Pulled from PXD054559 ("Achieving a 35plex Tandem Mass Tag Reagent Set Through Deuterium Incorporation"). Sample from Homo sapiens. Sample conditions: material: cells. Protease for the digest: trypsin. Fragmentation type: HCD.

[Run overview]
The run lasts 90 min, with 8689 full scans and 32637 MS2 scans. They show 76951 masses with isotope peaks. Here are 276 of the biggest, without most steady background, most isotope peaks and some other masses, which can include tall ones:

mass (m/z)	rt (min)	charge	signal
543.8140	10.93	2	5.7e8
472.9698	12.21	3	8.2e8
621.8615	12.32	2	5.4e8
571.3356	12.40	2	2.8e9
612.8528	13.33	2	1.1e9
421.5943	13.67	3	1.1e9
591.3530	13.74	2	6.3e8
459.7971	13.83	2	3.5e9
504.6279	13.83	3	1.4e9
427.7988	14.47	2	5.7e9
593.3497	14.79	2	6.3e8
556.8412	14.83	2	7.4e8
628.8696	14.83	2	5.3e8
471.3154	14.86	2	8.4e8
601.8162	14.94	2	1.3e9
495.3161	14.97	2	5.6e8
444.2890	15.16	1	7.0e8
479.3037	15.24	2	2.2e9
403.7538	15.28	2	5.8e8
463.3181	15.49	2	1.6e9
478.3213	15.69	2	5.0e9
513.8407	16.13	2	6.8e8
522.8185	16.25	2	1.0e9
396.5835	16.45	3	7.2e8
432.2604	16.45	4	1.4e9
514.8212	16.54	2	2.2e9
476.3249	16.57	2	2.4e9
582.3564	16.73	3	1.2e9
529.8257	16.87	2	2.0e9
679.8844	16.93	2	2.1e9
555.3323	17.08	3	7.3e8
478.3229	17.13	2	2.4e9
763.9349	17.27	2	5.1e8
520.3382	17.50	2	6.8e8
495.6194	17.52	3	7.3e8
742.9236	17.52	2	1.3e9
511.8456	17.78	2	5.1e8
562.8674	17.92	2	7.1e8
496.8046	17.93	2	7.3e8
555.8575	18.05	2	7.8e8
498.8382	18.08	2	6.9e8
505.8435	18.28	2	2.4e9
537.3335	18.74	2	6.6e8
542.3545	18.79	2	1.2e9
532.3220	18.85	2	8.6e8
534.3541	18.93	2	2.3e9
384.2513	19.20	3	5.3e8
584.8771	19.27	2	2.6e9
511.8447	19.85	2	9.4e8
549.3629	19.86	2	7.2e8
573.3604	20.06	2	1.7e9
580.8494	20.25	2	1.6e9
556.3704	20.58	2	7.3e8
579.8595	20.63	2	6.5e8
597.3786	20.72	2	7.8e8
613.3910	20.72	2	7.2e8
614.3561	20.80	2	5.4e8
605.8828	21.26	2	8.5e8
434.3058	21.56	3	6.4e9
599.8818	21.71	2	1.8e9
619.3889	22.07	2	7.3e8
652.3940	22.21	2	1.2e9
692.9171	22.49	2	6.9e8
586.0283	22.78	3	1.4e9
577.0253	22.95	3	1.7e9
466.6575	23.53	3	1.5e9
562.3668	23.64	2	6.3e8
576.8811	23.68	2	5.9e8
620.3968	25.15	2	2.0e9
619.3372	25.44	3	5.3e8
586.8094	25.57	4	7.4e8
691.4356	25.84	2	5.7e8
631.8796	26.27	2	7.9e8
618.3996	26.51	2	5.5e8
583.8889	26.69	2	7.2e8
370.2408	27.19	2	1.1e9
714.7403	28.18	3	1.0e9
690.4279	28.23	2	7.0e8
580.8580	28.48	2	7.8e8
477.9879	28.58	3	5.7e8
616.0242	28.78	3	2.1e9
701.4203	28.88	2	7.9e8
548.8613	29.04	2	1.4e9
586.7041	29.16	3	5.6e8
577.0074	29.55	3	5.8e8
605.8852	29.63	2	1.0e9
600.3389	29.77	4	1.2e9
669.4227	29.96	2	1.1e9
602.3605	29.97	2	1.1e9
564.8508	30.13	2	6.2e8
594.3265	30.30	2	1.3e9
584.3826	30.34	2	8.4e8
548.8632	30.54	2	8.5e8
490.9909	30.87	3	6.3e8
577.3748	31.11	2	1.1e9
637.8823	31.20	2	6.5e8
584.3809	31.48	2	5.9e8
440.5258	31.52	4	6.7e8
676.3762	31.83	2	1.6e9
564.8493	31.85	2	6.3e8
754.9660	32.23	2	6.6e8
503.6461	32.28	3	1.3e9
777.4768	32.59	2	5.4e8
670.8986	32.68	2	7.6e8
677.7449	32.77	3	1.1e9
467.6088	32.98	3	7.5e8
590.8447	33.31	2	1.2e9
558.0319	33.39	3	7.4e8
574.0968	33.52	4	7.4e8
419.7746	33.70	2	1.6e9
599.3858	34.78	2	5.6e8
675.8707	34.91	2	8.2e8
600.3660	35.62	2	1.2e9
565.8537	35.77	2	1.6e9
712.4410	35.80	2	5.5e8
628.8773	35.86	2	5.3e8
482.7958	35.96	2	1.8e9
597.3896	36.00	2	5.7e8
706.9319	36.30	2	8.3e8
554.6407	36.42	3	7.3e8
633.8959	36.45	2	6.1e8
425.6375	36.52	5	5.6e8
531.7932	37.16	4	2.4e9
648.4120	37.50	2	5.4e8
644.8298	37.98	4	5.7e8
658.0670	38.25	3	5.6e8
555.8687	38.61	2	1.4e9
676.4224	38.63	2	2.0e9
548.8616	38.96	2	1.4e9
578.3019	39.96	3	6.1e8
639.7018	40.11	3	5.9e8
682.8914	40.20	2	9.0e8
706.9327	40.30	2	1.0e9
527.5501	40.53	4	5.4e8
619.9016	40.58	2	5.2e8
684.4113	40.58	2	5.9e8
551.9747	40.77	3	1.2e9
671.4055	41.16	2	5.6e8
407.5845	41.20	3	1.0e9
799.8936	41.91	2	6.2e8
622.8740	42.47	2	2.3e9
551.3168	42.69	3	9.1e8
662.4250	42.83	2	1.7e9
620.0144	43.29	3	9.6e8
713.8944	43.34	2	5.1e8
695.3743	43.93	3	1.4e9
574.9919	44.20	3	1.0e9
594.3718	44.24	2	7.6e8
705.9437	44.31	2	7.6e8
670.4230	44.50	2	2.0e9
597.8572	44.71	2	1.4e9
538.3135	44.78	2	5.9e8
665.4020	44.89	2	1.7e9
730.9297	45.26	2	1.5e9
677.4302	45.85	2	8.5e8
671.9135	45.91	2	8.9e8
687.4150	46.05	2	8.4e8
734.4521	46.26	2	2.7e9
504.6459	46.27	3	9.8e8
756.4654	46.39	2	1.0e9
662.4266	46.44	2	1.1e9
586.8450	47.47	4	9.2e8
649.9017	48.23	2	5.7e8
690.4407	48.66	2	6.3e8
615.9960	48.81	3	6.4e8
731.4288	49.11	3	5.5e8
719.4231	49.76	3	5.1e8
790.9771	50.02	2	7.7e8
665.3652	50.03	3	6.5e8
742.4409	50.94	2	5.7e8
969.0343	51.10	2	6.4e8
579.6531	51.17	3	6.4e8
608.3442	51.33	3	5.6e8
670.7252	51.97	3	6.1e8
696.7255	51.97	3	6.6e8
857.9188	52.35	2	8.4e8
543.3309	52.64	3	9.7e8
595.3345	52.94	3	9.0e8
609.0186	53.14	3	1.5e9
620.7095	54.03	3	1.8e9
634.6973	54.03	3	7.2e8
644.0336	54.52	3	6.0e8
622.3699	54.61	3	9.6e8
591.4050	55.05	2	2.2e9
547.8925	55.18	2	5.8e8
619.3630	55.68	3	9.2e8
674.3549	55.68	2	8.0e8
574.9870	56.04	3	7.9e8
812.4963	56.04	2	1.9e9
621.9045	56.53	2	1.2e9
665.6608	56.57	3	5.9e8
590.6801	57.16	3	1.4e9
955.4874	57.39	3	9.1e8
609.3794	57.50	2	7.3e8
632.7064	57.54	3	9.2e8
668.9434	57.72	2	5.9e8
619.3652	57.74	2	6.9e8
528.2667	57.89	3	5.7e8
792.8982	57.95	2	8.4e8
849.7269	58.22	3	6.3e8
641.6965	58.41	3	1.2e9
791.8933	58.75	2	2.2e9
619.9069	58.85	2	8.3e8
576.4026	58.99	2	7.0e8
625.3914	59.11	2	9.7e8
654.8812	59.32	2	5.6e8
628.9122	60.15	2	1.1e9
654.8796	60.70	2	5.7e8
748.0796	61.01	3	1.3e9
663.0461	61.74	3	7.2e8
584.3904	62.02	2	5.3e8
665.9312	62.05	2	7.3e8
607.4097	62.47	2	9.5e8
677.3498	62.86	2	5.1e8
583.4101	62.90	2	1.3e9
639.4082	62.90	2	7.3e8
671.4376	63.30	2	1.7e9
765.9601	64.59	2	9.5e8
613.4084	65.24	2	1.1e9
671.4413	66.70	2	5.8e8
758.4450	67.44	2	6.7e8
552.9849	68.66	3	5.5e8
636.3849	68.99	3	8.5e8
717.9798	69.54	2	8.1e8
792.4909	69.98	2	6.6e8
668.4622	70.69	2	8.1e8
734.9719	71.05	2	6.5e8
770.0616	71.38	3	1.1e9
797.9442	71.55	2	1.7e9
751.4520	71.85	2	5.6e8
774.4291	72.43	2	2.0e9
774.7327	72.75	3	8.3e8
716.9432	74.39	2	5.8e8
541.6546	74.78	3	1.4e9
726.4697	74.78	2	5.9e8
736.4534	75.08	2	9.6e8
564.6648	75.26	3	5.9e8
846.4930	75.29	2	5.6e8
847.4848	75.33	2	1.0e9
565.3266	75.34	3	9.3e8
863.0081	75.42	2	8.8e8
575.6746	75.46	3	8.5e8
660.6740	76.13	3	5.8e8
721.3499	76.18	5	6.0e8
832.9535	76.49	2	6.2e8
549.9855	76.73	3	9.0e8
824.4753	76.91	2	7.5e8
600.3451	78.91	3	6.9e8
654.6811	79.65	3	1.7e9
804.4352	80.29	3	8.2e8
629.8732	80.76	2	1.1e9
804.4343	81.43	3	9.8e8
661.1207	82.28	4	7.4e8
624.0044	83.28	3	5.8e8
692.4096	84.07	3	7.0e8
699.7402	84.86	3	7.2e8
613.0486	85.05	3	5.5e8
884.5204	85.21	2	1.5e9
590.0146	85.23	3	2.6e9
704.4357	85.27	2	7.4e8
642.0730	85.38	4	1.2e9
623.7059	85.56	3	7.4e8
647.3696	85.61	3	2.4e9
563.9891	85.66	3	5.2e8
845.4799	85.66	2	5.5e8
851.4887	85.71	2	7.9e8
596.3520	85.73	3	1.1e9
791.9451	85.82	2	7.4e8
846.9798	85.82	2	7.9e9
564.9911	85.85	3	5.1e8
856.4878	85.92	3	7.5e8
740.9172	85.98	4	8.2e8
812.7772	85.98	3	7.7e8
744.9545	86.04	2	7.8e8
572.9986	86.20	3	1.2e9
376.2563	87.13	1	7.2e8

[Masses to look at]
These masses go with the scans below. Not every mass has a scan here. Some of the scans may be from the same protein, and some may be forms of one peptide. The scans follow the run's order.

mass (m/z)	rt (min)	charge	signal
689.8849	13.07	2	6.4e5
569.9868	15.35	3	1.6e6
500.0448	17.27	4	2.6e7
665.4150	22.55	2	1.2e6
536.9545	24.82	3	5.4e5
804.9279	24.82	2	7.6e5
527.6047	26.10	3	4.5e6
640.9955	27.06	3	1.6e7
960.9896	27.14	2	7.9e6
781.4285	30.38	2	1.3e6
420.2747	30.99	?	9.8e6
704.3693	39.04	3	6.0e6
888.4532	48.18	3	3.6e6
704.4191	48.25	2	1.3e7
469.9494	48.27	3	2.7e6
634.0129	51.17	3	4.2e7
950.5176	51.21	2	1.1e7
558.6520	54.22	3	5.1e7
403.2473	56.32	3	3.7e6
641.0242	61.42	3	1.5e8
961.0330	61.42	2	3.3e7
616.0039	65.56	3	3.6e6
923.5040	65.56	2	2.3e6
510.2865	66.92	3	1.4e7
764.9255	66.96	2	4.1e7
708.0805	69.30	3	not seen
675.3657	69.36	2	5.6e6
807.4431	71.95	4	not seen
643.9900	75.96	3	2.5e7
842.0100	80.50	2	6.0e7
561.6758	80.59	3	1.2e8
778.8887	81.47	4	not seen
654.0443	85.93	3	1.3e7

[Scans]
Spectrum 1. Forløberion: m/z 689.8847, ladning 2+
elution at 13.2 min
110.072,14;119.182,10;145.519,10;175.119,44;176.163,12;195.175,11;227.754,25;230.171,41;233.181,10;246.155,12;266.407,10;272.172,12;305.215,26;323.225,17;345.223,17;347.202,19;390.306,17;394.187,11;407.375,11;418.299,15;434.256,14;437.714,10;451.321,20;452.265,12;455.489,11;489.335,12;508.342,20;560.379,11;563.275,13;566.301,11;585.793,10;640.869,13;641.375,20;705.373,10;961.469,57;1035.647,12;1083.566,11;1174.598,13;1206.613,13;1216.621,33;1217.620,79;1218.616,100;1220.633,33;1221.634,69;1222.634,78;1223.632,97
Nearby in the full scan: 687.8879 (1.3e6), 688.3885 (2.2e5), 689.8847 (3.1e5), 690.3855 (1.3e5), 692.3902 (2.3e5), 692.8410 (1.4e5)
Fragment matches: 175.119: y1, 246.155: y2, 347.202: y3, 563.275: y5, 961.469: y9, 418.299: b1, 489.335: b2, 560.379: b3, 390.306: a1, 305.215: whole tag
Proposed sequence: [+304.2071]-IAAQQSETAR
Probability: 0.99
Source protein: Centrosome-associated protein 350 (CEP350, Q5VT06)

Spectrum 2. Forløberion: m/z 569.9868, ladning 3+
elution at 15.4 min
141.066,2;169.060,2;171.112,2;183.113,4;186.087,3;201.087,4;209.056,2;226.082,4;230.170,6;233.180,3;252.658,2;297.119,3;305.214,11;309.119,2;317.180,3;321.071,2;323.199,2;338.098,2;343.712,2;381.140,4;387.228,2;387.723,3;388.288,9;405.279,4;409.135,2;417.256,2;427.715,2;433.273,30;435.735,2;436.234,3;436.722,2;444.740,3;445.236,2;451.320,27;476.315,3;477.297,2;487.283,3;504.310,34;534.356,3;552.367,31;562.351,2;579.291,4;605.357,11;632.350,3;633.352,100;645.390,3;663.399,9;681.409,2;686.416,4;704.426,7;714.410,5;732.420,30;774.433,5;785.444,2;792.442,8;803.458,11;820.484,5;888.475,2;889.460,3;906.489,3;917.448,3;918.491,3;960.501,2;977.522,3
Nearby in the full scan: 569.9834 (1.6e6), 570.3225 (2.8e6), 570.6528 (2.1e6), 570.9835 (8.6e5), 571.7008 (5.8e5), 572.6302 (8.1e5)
Fragment matches: 451.320: y1, 552.367: y2, 663.399: y3, 433.273: b1, 504.310: b2, 633.352: b3, 732.420: b4, 803.458: b5, 534.356: y2-H2O, 645.390: y3-H2O, 323.199: y3-H2O++, 774.433: y4-NH3, 387.228: y4-H2O++, 387.723: y4-NH3++, 888.475: y5-NH3, 444.740: y5-NH3++, 487.283: b2-NH3, 714.410: b4-H2O, 785.444: b5-H2O, 405.279: a1, 476.315: a2, 605.357: a3, 704.426: a4, 171.112: int. VA, 186.087: int. AN, 201.087: int. AE, 305.214: whole tag
Proposed sequence: [+304.2071]-QAEVANQE[-18.0106]TK[+304.2071]
Probability: 0.85
Source protein: Non-histone chromosomal protein HMG-14 (HMGN1, P05114)

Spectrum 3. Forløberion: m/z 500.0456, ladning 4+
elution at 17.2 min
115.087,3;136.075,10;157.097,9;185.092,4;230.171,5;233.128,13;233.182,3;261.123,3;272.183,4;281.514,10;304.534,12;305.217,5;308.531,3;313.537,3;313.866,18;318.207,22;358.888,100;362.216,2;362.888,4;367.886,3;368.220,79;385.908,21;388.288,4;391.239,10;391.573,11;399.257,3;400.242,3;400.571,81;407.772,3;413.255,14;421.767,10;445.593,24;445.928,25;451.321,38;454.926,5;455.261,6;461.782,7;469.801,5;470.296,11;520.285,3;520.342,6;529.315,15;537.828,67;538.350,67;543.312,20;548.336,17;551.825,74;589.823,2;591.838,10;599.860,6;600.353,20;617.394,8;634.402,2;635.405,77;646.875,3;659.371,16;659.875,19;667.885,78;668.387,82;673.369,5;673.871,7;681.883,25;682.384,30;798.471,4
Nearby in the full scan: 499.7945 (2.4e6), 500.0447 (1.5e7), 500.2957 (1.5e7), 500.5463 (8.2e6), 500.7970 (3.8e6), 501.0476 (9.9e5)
Fragment matches: 451.321: y1, 538.350: y2, 635.405: y3, 318.207: y3++, 798.471: y4, 421.767: b4++, 281.514: b4+++, 470.296: b5++, 313.866: b5+++, 551.825: b6++, 368.220: b6+++, 600.353: b7++, 400.571: b7+++, 681.883: b8++, 454.926: b8+++, 520.342: y2-H2O, 617.394: y3-H2O, 413.255: b4-NH3++, 461.782: b5-NH3++, 543.312: b6-NH3++, 591.838: b7-NH3++, 673.369: b8-NH3++, 157.097: int. PS-CO, 185.092: int. PS, 233.128: int. PY-CO, 261.123: int. PY, 136.075: immonium Y, 305.217: whole tag, 455.261: b8+++ M+1, 673.871: b8-NH3++ M+1, 682.384: b8++ M+1
Proposed sequence: [+304.2071]-RRPQPYPYPSK[+304.2071]
Probability: 0.99
Source protein: Thioredoxin-related transmembrane protein 1 (TMX1, Q9H3N1)

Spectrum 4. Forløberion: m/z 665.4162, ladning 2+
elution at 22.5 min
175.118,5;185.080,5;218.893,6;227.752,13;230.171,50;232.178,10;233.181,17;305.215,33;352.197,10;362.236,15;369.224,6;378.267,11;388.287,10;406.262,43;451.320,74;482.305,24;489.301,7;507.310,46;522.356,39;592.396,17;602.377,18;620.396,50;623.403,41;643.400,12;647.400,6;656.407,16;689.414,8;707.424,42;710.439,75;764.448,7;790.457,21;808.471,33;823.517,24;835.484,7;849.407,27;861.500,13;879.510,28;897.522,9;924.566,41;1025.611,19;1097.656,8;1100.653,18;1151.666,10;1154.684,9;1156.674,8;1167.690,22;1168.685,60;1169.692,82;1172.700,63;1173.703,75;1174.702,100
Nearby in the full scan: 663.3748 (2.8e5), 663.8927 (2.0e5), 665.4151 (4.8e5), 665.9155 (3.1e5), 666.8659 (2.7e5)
Fragment matches: 451.320: y1, 522.356: y2, 623.403: y3, 710.439: y4, 823.517: y5, 924.566: y6, 406.262: b1, 507.310: b2, 620.396: b3, 707.424: b4, 808.471: b5, 879.510: b6, 489.301: b2-H2O, 602.377: b3-H2O, 689.414: b4-H2O, 790.457: b5-H2O, 861.500: b6-H2O, 378.267: a1, 592.396: a3, 656.407: parent-H2O++, 305.215: whole tag
Proposed sequence: [+304.2071]-TTLSTAK[+304.2071]
Probability: 0.99
Source protein: Centrosome-associated protein 350 (CEP350, Q5VT06)

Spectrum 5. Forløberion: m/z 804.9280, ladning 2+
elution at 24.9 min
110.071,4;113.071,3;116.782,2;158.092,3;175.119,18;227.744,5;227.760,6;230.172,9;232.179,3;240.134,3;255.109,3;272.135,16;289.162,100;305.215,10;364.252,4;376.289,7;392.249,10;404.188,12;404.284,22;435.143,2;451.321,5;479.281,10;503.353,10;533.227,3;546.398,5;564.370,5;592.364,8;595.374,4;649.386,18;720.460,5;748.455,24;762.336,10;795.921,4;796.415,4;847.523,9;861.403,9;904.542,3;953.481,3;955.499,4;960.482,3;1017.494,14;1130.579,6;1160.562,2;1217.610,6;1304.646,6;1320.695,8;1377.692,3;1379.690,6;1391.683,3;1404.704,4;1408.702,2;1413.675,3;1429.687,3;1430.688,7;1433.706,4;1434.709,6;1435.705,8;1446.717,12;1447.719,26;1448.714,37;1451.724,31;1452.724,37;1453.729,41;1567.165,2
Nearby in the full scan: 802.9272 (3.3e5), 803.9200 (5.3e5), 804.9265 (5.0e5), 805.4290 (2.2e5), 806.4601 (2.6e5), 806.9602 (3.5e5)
Fragment matches: 175.119: y1, 289.162: y2, 404.188: y3, 533.227: y4, 762.336: y7, 861.403: y8, 960.482: y9, 1017.494: y10, 1130.579: y11, 1217.610: y12, 392.249: b1, 479.281: b2, 592.364: b3, 649.386: b4, 748.455: b5, 847.523: b6, 904.542: b7, 1320.695: b11, 158.092: y1-NH3, 272.135: y2-NH3, 364.252: a1, 564.370: a3, 720.460: a5, 795.921: parent-H2O++, 796.415: parent-NH3++, 305.215: whole tag
Proposed sequence: [+304.2071]-SSIGVVGTAEDNR
Probability: 0.99
Source protein: D-dopachrome decarboxylase (DDT, P30046) (or a close relative)

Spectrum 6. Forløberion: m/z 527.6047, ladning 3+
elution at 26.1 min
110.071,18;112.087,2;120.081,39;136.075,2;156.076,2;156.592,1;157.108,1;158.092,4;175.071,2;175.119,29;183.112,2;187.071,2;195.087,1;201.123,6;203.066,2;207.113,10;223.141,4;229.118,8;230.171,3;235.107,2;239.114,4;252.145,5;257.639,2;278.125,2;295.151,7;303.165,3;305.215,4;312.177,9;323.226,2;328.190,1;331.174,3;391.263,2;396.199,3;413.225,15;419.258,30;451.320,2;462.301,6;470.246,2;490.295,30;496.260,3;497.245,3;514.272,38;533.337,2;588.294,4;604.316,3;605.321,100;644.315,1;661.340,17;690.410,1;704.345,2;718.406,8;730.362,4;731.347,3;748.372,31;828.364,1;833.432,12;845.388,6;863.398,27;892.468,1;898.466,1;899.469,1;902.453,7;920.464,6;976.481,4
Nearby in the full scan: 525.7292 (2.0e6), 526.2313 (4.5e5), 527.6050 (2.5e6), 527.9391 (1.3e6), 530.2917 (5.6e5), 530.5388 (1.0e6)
Fragment matches: 175.119: y1, 312.177: y2, 156.592: y2++, 413.225: y3, 514.272: y4, 257.639: y4++, 661.340: y5, 331.174: y5++, 748.372: y6, 863.398: y7, 976.481: y8, 419.258: b1, 490.295: b2, 605.321: b3, 718.406: b4, 833.432: b5, 920.464: b6, 157.108: y1-H2O, 158.092: y1-NH3, 295.151: y2-NH3, 396.199: y3-NH3, 496.260: y4-H2O, 497.245: y4-NH3, 644.315: y5-NH3, 730.362: y6-H2O, 731.347: y6-NH3, 845.388: y7-H2O, 588.294: b3-NH3, 902.453: b6-H2O, 391.263: a1, 462.301: a2, 690.410: a4, 892.468: a6, 175.071: int. DS-CO, 187.071: int. AD, 201.123: int. DL-CO, 203.066: int. DS, 207.113: int. SF-CO, 229.118: int. DL, 235.107: int. SF, 239.114: int. TH, 110.071: immonium H, 112.087: immonium R-NH3, 120.081: immonium F, 305.215: whole tag
Proposed sequence: [+304.2071]-NADLDSFTTHR
Probability: 0.99
Source protein: F-box/WD repeat-containing protein 8 (FBXW8, Q8N3Y1)

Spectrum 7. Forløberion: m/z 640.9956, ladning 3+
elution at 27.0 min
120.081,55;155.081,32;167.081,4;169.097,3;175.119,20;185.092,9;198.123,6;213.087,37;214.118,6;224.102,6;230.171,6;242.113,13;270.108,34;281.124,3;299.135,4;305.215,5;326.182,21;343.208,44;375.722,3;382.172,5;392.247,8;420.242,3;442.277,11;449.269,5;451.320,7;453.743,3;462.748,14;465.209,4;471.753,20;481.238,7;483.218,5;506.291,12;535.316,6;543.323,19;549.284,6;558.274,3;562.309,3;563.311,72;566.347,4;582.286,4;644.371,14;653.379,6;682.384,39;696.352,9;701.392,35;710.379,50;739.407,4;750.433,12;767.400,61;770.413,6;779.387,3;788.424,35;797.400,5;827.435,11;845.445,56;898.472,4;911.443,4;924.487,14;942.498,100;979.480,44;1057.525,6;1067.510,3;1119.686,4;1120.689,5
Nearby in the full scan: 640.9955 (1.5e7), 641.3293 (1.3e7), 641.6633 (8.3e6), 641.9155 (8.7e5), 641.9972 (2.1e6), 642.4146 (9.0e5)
Fragment matches: 175.119: y1, 343.208: y3, 442.277: y4, 543.323: y5, 644.371: y6, 701.392: y7, 788.424: y8, 845.445: y9, 942.498: y10, 471.753: y10++, 1057.525: y11, 392.247: b1, 449.269: b2, 506.291: b3, 563.311: b4, 710.379: b5, 767.400: b6, 979.480: b8, 326.182: y3-NH3, 770.413: y8-H2O, 827.435: y9-H2O, 924.487: y10-H2O, 462.748: y10-H2O++, 535.316: a4, 682.384: a5, 739.407: a6, 155.081: int. GP, 169.097: int. PA, 185.092: int. PD-CO, 213.087: int. PD, 224.102: int. PGS-H2O, 242.113: int. PGS, 270.108: int. GPD, 299.135: int. PGSG, 120.081: immonium F, 305.215: whole tag
Proposed sequence: [+304.2071]-SGGGFGPDPGSGTTVPAR
Probability: 0.99
Source protein: Sentrin-specific protease 3 (SENP3, Q9H4L4)

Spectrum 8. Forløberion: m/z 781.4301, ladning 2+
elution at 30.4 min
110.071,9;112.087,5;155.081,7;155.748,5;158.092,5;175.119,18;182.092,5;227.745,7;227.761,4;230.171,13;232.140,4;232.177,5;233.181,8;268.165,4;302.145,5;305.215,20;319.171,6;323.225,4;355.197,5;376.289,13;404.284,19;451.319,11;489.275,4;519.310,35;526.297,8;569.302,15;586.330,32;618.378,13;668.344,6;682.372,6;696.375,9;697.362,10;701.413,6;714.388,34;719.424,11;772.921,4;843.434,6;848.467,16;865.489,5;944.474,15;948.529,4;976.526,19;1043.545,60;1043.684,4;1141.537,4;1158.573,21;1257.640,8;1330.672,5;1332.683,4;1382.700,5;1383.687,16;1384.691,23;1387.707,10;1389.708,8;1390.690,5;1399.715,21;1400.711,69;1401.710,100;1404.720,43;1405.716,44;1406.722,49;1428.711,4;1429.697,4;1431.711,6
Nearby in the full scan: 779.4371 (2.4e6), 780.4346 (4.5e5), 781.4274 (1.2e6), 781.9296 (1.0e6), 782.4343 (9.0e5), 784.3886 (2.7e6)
Fragment matches: 175.119: y1, 232.140: y2, 319.171: y3, 489.275: y5, 586.330: y6, 714.388: y7, 843.434: y8, 944.474: y9, 1043.545: y10, 1158.573: y11, 404.284: b1, 519.310: b2, 618.378: b3, 719.424: b4, 848.467: b5, 976.526: b6, 158.092: y1-NH3, 302.145: y3-NH3, 569.302: y6-NH3, 696.375: y7-H2O, 697.362: y7-NH3, 1141.537: y11-NH3, 701.413: b4-H2O, 376.289: a1, 948.529: a6, 772.921: parent-NH3++, 155.081: int. PG, 268.165: int. PGL, 355.197: int. PGLS, 112.087: immonium R-NH3, 305.215: whole tag
Proposed sequence: [+304.2071]-VDVTEQPGLSGR
Probability: 0.99
Source protein: Thioredoxin-related transmembrane protein 1 (TMX1, Q9H3N1)

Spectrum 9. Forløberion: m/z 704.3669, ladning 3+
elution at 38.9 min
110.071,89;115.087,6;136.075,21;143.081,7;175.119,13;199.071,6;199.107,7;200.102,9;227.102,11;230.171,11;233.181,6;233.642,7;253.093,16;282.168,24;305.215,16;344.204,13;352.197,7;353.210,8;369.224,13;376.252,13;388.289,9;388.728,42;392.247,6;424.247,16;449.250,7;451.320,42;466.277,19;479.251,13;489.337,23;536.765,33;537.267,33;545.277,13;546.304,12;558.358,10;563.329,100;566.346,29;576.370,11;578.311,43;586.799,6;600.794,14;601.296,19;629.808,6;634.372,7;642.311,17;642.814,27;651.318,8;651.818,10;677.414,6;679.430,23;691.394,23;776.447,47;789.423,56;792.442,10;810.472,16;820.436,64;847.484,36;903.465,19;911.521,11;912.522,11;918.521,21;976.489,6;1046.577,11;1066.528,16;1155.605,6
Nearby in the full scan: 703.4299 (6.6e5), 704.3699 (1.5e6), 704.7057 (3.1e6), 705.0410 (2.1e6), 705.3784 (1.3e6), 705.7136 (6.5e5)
Fragment matches: 451.320: y1, 566.346: y2, 679.430: y3, 810.472: y4, 911.521: y5, 392.247: b1, 578.311: b3, 691.394: b4, 820.436: b5, 479.251: b6++, 536.765: b7++, 600.794: b8++, 651.318: b9++, 642.311: b9-H2O++, 792.442: a5, 110.071: immonium H, 305.215: whole tag, 537.267: b7++ M+1, 601.296: b8++ M+1, 642.814: b9-H2O++ M+1, 651.818: b9++ M+1, 912.522: y5 M+1
Proposed sequence: [+304.2071]-SADLEHDQTMLDK[+304.2071]
Probability: 0.99
Source protein: CLIP-associating protein 1 (CLASP1, Q7Z460)

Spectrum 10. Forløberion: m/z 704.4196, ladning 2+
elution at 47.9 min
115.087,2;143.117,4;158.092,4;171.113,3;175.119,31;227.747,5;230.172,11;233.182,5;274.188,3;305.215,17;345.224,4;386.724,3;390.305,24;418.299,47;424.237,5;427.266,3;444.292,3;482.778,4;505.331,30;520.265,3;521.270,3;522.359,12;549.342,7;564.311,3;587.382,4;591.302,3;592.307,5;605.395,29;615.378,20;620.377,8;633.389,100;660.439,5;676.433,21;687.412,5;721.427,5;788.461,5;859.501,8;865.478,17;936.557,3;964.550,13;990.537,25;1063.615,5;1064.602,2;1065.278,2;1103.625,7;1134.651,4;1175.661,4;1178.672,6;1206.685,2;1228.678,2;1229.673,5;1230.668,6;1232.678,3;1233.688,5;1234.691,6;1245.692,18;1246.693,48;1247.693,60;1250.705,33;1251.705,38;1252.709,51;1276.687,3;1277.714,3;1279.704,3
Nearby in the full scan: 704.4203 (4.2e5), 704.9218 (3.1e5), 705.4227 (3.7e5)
Fragment matches: 175.119: y1, 274.188: y2, 345.224: y3, 444.292: y4, 687.412: y7, 788.461: y8, 859.501: y9, 990.537: y10, 418.299: b1, 549.342: b2, 620.377: b3, 721.427: b4, 865.478: b6, 964.550: b7, 1063.615: b8, 1134.651: b9, 158.092: y1-NH3, 427.266: y4-NH3, 390.305: a1, 936.557: a7, 305.215: whole tag
Proposed sequence: [+304.2071]-IMATSGVVAVR
Probability: 0.99
Source protein: CLIP-associating protein 1 (CLASP1, Q7Z460)

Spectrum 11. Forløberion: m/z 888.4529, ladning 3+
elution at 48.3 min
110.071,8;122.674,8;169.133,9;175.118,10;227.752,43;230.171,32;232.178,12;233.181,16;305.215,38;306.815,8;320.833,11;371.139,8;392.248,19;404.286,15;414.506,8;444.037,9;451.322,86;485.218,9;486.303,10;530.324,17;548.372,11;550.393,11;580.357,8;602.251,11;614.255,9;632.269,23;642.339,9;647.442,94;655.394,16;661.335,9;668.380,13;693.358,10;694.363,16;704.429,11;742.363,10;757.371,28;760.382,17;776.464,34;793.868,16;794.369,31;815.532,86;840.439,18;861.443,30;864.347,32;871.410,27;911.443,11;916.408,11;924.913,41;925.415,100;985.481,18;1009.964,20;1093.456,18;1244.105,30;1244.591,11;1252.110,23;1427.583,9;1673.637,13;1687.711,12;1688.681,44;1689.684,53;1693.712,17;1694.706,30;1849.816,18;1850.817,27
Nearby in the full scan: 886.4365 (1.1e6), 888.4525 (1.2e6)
Fragment matches: 451.322: y1, 550.393: y2, 647.442: y3, 815.532: y5, 392.248: b1, 642.339: b3, 757.371: b4, 985.481: b6, 793.868: b11++, 924.913: b13++, 916.408: b13-NH3++, 305.215: whole tag, 794.369: b11++ M+1
Proposed sequence: [+304.2071]-SYSDLDSNREDFDPAPVK[+304.2071]
Probability: 0.99
Source protein: Peroxisome proliferator-activated receptor gamma coactivator-related protein 1 (PPRC1, Q5VV67)

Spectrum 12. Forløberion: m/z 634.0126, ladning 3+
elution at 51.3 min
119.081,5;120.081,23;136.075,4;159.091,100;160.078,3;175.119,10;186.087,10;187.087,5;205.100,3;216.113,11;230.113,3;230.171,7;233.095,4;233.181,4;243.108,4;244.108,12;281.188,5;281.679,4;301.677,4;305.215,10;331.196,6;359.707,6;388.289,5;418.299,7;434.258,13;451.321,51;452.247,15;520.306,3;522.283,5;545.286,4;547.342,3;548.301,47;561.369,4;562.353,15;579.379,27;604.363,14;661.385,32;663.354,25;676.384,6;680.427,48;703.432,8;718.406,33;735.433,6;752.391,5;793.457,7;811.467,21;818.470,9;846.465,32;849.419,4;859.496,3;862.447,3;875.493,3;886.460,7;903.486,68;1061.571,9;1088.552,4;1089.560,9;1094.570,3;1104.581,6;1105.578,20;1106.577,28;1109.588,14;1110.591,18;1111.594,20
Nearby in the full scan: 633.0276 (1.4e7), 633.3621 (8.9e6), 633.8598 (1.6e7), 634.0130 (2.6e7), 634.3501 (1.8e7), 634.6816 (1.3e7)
Fragment matches: 451.321: y1, 579.379: y2, 680.427: y3, 811.467: y4, 434.258: b1, 548.301: b2, 661.385: b3, 718.406: b4, 846.465: b5, 903.486: b6, 1089.560: b7, 561.369: y2-H2O, 562.353: y2-NH3, 281.679: y2-NH3++, 793.457: y4-H2O, 886.460: b6-NH3, 520.306: a2, 818.470: a5, 875.493: a6, 1061.571: a7, 186.087: int. GQ, 205.100: int. MT-CO, 216.113: int. GW-CO, 230.113: int. TQ, 233.095: int. MT, 243.108: int. GQG, 244.108: int. GW, 159.091: immonium W, 305.215: whole tag
Proposed sequence: [+304.2071]-ENLGQGWMTQK[+304.2071]
Probability: 0.99
Source protein: Epoxide hydrolase 1 (EPHX1, P07099)

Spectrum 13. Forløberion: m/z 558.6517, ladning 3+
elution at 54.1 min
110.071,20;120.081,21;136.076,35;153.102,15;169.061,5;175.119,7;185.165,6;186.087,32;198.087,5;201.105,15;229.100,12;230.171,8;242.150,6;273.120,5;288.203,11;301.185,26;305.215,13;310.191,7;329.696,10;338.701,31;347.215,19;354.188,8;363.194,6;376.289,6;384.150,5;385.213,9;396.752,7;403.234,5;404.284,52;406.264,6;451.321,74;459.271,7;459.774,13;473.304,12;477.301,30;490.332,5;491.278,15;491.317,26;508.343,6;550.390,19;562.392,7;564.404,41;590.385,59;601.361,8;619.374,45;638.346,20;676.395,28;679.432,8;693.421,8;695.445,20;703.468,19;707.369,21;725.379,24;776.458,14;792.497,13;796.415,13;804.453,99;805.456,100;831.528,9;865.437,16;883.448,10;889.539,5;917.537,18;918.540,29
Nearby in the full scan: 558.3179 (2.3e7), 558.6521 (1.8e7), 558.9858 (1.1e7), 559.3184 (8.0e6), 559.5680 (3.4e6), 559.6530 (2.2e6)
Fragment matches: no ion series assigned
Proposed sequence: none found
Part of the spectrum fits: [+304.2071]-GEFSASPMLK[+304.2071], 3+, precursor 558.98. Ions: 451.321: y1, 491.278: b2, 564.404: y2, 638.346: b3, 695.445: y3, 725.379: b4, 792.497: y4, 796.415: b5, 883.448: b6

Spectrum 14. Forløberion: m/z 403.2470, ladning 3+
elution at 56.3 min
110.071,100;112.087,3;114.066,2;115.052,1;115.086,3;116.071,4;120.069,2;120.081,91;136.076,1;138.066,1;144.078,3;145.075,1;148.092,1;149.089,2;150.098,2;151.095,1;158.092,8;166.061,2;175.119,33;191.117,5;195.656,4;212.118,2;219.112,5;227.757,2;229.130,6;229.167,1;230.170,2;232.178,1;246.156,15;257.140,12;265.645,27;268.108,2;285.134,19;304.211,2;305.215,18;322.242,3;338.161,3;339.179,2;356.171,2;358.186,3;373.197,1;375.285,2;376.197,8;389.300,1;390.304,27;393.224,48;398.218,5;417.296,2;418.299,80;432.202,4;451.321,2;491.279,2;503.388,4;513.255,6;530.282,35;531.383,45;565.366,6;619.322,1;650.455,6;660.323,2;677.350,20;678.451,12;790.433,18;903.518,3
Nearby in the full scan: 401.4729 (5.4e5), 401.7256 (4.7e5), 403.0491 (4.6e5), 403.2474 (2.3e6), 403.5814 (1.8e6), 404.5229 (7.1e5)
Fragment matches: 175.119: y1, 246.156: y2, 393.224: y3, 530.282: y4, 265.645: y4++, 677.350: y5, 339.179: y5++, 790.433: y6, 418.299: b1, 531.383: b2, 678.451: b3, 158.092: y1-NH3, 229.130: y2-NH3, 376.197: y3-NH3, 513.255: y4-NH3, 660.323: y5-NH3, 390.304: a1, 503.388: a2, 650.455: a3, 191.117: int. FA-CO, 219.112: int. FA, 257.140: int. FH-CO, 285.134: int. FH, 356.171: int. HFA, 398.218: int. LFH, 432.202: int. FHF, 110.071: immonium H, 112.087: immonium R-NH3, 120.081: immonium F, 305.215: whole tag
Proposed sequence: [+304.2071]-ILFHFAR
Probability: 0.99
Source protein: ADP-ribosylation factor-binding protein GGA1 (GGA1, Q9UJY5)

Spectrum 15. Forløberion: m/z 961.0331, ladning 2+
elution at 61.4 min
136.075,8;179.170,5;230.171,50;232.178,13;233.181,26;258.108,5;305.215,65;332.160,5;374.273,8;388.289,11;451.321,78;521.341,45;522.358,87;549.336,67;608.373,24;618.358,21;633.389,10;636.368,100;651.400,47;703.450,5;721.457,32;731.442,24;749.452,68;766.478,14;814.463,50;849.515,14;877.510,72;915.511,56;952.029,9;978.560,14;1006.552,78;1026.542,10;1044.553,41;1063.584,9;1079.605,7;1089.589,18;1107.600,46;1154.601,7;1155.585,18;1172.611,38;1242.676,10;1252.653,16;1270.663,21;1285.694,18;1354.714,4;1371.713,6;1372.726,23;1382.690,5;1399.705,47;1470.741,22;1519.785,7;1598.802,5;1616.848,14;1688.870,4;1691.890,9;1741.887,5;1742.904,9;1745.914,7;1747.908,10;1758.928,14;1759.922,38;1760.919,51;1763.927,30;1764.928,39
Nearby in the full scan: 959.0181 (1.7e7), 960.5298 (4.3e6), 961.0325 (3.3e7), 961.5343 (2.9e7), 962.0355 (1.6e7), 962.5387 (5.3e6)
Fragment matches: 451.321: y1, 522.358: y2, 651.400: y3, 814.463: y4, 915.511: y5, 1044.553: y6, 1172.611: y7, 1285.694: y8, 1372.726: y9, 1519.785: y10, 549.336: b2, 636.368: b3, 749.452: b4, 877.510: b5, 1006.552: b6, 1107.600: b7, 1270.663: b8, 1399.705: b9, 1470.741: b10, 633.389: y3-H2O, 1026.542: y6-H2O, 1154.601: y7-H2O, 1155.585: y7-NH3, 1354.714: y9-H2O, 618.358: b3-H2O, 731.442: b4-H2O, 1089.589: b7-H2O, 1252.653: b8-H2O, 1382.690: b9-NH3, 374.273: a1, 521.341: a2, 608.373: a3, 721.457: a4, 849.515: a5, 978.560: a6, 1079.605: a7, 1242.676: a8, 1371.713: a9, 952.029: parent-H2O++, 258.108: int. QE, 136.075: immonium Y, 305.215: whole tag
Proposed sequence: [+304.2071]-PFSLQETYEAK[+304.2071]
Probability: 0.99
Source protein: Septin-11 (SEPTIN11, Q9NVA2) (or a close relative)

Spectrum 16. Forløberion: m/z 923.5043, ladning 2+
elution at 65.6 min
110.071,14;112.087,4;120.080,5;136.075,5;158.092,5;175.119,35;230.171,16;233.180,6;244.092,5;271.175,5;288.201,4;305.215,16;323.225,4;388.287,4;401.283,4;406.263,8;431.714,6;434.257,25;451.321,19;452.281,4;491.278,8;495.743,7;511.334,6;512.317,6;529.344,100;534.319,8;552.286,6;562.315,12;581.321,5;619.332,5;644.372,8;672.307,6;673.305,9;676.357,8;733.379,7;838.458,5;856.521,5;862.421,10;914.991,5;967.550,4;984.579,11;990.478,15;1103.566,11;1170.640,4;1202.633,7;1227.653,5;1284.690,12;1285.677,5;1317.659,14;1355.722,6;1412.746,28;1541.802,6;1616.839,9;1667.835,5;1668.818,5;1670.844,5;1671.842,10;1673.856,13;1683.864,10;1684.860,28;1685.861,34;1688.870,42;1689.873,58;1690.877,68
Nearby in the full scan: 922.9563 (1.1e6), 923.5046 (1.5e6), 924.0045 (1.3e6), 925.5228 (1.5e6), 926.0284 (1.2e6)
Fragment matches: 175.119: y1, 288.201: y2, 401.283: y3, 529.344: y4, 644.372: y5, 856.521: y7, 984.579: y8, 1170.640: y10, 1284.690: y12, 1355.722: y13, 1412.746: y14, 434.257: b1, 491.278: b2, 562.315: b3, 619.332: b4, 676.357: b5, 733.379: b6, 862.421: b7, 990.478: b8, 1103.566: b9, 1202.633: b10, 1317.659: b11, 158.092: y1-NH3, 271.175: y2-NH3, 511.334: y4-H2O, 512.317: y4-NH3, 967.550: y8-NH3, 406.263: a1, 534.319: a3, 914.991: parent-NH3++, 244.092: int. DQ, 112.087: immonium R-NH3, 305.215: whole tag
Proposed sequence: [+304.2071]-EGAGGGEQLVDQLIR
Probability: 0.99
Source protein: F-box/WD repeat-containing protein 8 (FBXW8, Q8N3Y1)

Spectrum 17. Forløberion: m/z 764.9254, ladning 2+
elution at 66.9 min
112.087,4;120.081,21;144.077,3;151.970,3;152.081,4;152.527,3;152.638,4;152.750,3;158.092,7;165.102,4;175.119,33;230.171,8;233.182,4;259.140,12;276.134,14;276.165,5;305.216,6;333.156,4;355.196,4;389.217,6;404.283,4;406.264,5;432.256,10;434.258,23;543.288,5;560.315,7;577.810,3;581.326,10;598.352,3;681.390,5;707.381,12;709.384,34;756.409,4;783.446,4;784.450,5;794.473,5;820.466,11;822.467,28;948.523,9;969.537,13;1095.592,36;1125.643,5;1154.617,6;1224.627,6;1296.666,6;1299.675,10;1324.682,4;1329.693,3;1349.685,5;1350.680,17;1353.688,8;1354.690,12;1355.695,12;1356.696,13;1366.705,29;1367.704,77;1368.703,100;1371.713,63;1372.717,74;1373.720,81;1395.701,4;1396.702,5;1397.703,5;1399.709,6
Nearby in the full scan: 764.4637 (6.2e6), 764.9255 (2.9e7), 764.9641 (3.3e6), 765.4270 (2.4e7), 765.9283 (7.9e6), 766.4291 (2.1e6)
Fragment matches: 175.119: y1, 276.165: y2, 432.256: y4, 560.315: y5, 707.381: y6, 820.466: y7, 948.523: y8, 1095.592: y9, 434.258: b1, 581.326: b2, 709.384: b3, 822.467: b4, 969.537: b5, 1154.617: b7, 158.092: y1-NH3, 259.140: y2-NH3, 543.288: y5-NH3, 406.264: a1, 681.390: a3, 794.473: a4, 756.409: parent-NH3++, 333.156: int. FQG, 389.217: int. FQL, 112.087: immonium R-NH3, 120.081: immonium F, 305.216: whole tag
Proposed sequence: [+304.2071]-EFQLFQGVTR
Probability: 0.99
Source protein: tRNA (cytidine(32)/guanosine(34)-2'-O)-methyltransferase (FTSJ1, Q9UET6)

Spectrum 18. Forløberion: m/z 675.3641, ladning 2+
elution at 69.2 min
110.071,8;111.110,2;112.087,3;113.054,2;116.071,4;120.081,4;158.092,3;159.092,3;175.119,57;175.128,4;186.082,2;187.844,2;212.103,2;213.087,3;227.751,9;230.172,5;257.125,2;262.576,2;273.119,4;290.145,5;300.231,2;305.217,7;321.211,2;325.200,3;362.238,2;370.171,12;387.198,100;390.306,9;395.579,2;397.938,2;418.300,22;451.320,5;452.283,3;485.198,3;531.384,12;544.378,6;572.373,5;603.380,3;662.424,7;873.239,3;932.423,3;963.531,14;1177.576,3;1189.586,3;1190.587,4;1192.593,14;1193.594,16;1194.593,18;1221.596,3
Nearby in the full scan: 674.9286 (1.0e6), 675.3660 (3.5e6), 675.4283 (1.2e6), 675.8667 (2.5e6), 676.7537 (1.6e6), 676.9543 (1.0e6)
Fragment matches: 175.119: y1, 290.145: y2, 387.198: y3, 932.423: y7, 418.300: b1, 531.384: b2, 662.424: b3, 963.531: b5, 158.092: y1-NH3, 273.119: y2-NH3, 370.171: y3-NH3, 485.198: y4-NH3, 390.306: a1, 213.087: int. DP, 112.087: immonium R-NH3, 159.092: immonium W, 305.217: whole tag
Proposed sequence: [+304.2071]-LIMWDPDR
Probability: 0.98
Source protein: MAGUK p55 subfamily member 2 (MPP2, Q14168)

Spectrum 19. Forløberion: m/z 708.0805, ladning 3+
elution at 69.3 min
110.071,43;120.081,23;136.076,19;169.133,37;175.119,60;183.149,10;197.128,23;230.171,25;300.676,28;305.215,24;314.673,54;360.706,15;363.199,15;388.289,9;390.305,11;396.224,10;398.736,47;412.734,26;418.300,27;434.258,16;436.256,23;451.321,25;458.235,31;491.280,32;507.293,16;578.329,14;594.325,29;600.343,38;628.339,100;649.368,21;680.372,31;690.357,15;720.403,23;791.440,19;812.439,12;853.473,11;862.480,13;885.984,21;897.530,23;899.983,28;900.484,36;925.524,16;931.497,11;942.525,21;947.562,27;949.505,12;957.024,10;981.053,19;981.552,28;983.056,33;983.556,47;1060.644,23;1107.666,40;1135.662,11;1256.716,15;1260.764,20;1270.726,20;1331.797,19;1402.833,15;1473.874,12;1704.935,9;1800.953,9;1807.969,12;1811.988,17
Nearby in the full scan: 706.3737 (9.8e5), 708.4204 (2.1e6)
Fragment matches: 175.119: y1, 458.235: y4, 947.562: y6, 1060.644: y7, 1260.764: y9, 1331.797: y10, 1402.833: y11, 1473.874: y12, 1704.935: y14, 418.300: b1, 578.329: b2, 649.368: b3, 720.403: b4, 791.440: b5, 862.480: b6, 949.505: b7, 931.497: b7-H2O, 390.305: a1, 305.215: whole tag
Proposed sequence: [+304.2071]-LC[+57.0215]AAAASILGK[+304.2071]PADR
Probability: 0.99
Source protein: D-dopachrome decarboxylase (DDT, P30046) (or a close relative)

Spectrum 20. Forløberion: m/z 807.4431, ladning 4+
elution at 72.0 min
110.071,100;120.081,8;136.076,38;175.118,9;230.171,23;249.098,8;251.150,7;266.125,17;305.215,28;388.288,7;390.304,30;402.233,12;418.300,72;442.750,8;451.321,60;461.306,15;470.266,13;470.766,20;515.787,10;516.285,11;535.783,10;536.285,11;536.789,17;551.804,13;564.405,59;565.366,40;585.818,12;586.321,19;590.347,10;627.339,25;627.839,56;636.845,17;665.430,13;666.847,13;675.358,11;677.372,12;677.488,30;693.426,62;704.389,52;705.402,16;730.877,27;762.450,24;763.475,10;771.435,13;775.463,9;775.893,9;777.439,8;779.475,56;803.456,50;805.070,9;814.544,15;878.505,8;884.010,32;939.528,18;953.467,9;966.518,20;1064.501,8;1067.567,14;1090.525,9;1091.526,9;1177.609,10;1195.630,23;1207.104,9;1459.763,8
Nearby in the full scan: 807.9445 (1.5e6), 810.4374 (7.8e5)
Fragment matches: 451.321: y1, 564.405: y2, 677.488: y3, 814.544: y4, 705.402: y9++, 884.010: y12++, 461.306: b2, 590.347: b3, 704.389: b4, 803.456: b5, 966.518: b6, 1067.567: b7, 1195.630: b8, 666.847: b9++, 730.877: b10++, 1207.104: b18++, 805.070: b18+++, 939.528: y13-NH3++, 1177.609: b8-H2O, 775.463: a5, 251.150: int. LH, 266.125: int. QH, 110.071: immonium H, 120.081: immonium F, 136.076: immonium Y, 305.215: whole tag
Proposed sequence: [+304.2071]-GVENVYTQHQPFLHETLDHLIK[+304.2071]
Probability: 0.99
Source protein: Vacuolar protein sorting-associated protein 45 (VPS45, Q9NRW7)

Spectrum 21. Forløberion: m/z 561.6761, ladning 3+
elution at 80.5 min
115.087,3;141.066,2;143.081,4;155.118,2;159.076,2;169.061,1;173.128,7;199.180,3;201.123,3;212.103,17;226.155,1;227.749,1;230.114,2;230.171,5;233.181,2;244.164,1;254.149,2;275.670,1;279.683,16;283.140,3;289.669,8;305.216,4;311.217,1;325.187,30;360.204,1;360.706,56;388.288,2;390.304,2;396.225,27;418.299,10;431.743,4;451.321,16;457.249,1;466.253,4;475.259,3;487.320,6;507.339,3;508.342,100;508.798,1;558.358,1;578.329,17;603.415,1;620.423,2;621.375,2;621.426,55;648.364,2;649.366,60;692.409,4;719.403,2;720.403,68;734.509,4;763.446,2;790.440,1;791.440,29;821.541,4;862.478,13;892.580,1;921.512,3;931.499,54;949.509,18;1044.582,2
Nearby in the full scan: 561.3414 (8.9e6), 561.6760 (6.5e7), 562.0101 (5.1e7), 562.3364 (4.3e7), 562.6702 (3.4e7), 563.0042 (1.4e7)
Compared with scan 19, this peptide measures about 439.21 Da lighter. The peaks in common include scan 19's b1, b2, b3, b4, b5, b6 and b7. Moved by the same mass: scan 19's y6 to 508.342 (y2 here), y7 to 621.426 (y3 here), y9 to 821.541 (y5 here), y10 to 892.580 (y6 here).
Fragment matches: 451.321: y1, 508.342: y2, 621.426: y3, 311.217: y3++, 734.509: y4, 821.541: y5, 892.580: y6, 418.299: b1, 578.329: b2, 649.366: b3, 720.403: b4, 791.440: b5, 862.478: b6, 949.509: b7, 603.415: y3-H2O, 931.499: b7-H2O, 1044.582: b8-H2O, 390.304: a1, 621.375: a3, 692.409: a4, 763.446: a5, 921.512: a7, 115.087: int. AA-CO, 141.066: int. AS-H2O, 143.081: int. AA, 159.076: int. AS, 173.128: int. SI-CO, 201.123: int. SI, 212.103: int. AAS-H2O, 230.114: int. AAS, 305.216: whole tag
Proposed sequence: [+304.2071]-LC[+57.0215]AAAASILGK[+304.2071]
Probability: 0.99
Source protein: D-dopachrome decarboxylase (DDT, P30046) (or a close relative)

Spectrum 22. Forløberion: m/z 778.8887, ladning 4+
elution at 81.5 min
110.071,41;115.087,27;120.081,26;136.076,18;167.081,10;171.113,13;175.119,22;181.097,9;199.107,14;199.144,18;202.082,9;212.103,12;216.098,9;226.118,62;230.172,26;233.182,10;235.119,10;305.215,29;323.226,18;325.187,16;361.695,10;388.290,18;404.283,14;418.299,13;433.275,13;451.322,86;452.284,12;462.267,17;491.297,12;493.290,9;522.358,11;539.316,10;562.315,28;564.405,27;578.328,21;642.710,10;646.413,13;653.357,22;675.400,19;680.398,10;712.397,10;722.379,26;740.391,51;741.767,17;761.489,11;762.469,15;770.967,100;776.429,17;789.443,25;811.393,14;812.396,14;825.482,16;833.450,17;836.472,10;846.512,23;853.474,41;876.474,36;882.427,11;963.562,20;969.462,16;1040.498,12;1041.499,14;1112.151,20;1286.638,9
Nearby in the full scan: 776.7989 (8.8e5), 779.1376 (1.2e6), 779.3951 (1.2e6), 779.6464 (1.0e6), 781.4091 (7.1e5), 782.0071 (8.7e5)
Fragment matches: 175.119: y1, 462.267: y4, 811.393: y7, 882.427: y8, 969.462: y9, 1040.498: y10, 491.297: b1, 578.328: b2, 776.429: b4, 833.450: b5, 1286.638: b10-NH3, 120.081: immonium F, 305.215: whole tag, 812.396: y7 M+1, 1041.499: y10 M+1
Proposed sequence: [+304.2071]-WSPTGPATSNPNSNIMLASASFDSTVR
Probability: 0.90
Source protein: F-box-like/WD repeat-containing protein TBL1X (TBL1X, O60907)

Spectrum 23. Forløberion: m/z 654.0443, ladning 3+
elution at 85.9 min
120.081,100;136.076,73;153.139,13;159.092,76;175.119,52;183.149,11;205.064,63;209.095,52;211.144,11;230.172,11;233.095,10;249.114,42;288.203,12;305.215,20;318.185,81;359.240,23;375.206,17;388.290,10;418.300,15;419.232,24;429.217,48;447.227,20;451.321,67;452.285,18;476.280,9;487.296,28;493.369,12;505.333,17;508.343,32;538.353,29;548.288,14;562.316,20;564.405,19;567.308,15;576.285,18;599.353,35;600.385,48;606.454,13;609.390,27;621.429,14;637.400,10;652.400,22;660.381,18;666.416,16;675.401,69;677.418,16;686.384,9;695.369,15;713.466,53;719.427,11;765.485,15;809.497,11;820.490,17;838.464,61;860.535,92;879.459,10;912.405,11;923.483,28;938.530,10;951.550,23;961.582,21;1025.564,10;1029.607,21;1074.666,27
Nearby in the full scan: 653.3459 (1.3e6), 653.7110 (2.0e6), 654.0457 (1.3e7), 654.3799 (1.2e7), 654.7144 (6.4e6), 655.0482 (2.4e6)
Fragment matches: 451.321: y1, 508.343: y2, 621.429: y3, 452.285: b1, 599.353: b2, 809.497: b4, 938.530: b5, 1025.564: b6, 120.081: immonium F, 159.092: immonium W, 305.215: whole tag
Proposed sequence: [+304.2071]-FFPLESWQIGK[+304.2071]
Probability: 0.90
Source protein: D-dopachrome decarboxylase (DDT, P30046)

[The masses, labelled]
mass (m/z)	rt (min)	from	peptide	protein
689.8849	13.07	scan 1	[+304.2071]-IAAQQSETAR	CEP350
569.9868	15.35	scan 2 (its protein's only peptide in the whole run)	[+304.2071]-QAEVANQE[-18.0106]TK[+304.2071]	HMGN1 (rests on one peptide)
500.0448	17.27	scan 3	[+304.2071]-RRPQPYPYPSK[+304.2071]	TMX1
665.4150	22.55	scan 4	[+304.2071]-TTLSTAK[+304.2071]	CEP350
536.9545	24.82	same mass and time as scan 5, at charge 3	[+304.2071]-SSIGVVGTAEDNR	DDT (or a close relative)
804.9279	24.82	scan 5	[+304.2071]-SSIGVVGTAEDNR	DDT (or a close relative)
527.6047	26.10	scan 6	[+304.2071]-NADLDSFTTHR	FBXW8
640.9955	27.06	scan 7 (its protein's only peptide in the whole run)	[+304.2071]-SGGGFGPDPGSGTTVPAR	SENP3 (rests on one peptide)
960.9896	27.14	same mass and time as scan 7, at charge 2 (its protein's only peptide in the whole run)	[+304.2071]-SGGGFGPDPGSGTTVPAR	SENP3 (rests on one peptide)
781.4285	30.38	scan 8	[+304.2071]-VDVTEQPGLSGR	TMX1
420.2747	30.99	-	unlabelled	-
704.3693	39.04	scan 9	[+304.2071]-SADLEHDQTMLDK[+304.2071]	CLASP1
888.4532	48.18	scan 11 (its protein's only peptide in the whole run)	[+304.2071]-SYSDLDSNREDFDPAPVK[+304.2071]	PPRC1 (rests on one peptide)
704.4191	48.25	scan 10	[+304.2071]-IMATSGVVAVR	CLASP1
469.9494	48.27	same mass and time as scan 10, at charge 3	[+304.2071]-IMATSGVVAVR	CLASP1
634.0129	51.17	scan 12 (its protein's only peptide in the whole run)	[+304.2071]-ENLGQGWMTQK[+304.2071]	EPHX1 (rests on one peptide)
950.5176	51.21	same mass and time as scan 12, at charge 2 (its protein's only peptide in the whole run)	[+304.2071]-ENLGQGWMTQK[+304.2071]	EPHX1 (rests on one peptide)
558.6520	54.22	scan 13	unlabelled	-
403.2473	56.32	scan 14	[+304.2071]-ILFHFAR	GGA1
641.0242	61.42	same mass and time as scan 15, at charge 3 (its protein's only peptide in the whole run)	[+304.2071]-PFSLQETYEAK[+304.2071]	SEPTIN11 (or a close relative) (rests on one peptide)
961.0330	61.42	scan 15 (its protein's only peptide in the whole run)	[+304.2071]-PFSLQETYEAK[+304.2071]	SEPTIN11 (or a close relative) (rests on one peptide)
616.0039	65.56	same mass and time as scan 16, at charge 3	[+304.2071]-EGAGGGEQLVDQLIR	FBXW8
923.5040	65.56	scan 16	[+304.2071]-EGAGGGEQLVDQLIR	FBXW8
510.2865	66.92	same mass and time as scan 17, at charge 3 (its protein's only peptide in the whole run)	[+304.2071]-EFQLFQGVTR	FTSJ1 (rests on one peptide)
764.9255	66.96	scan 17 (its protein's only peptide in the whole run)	[+304.2071]-EFQLFQGVTR	FTSJ1 (rests on one peptide)
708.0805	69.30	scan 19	[+304.2071]-LC[+57.0215]AAAASILGK[+304.2071]PADR	DDT (or a close relative)
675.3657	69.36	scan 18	[+304.2071]-LIMWDPDR	MPP2
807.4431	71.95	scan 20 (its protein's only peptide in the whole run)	[+304.2071]-GVENVYTQHQPFLHETLDHLIK[+304.2071]	VPS45 (rests on one peptide)
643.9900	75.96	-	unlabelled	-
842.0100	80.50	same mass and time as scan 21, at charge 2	[+304.2071]-LC[+57.0215]AAAASILGK[+304.2071]	DDT (or a close relative)
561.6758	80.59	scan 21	[+304.2071]-LC[+57.0215]AAAASILGK[+304.2071]	DDT (or a close relative)
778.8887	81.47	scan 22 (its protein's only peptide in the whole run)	[+304.2071]-WSPTGPATSNPNSNIMLASASFDSTVR	TBL1X (rests on one peptide)
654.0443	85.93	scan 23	[+304.2071]-FFPLESWQIGK[+304.2071]	DDT

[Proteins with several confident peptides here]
- Scans 1 and 4: 2 peptides of Centrosome-associated protein 350 (CEP350, Q5VT06). These scans cover residues 1434-1443 and 1657-1663 of its 3117 residues.
- Scans 3 and 8: 2 peptides of Thioredoxin-related transmembrane protein 1 (TMX1, Q9H3N1). These scans cover residues 83-94 and 212-222 of its 280 residues.
- Scans 5, 19, 21 and 23: 4 peptides of D-dopachrome decarboxylase (DDT, P30046). These scans cover residues 23-37, 63-75 and 100-110 of its 118 residues. 3 of the peptides could also come from a close relative.
- Scans 6 and 16: 2 peptides of F-box/WD repeat-containing protein 8 (FBXW8, Q8N3Y1). These scans cover residues 90-104 and 540-550 of its 598 residues.
- Scans 9 and 10: 2 peptides of CLIP-associating protein 1 (CLASP1, Q7Z460). These scans cover residues 37-49 and 424-434 of its 1538 residues.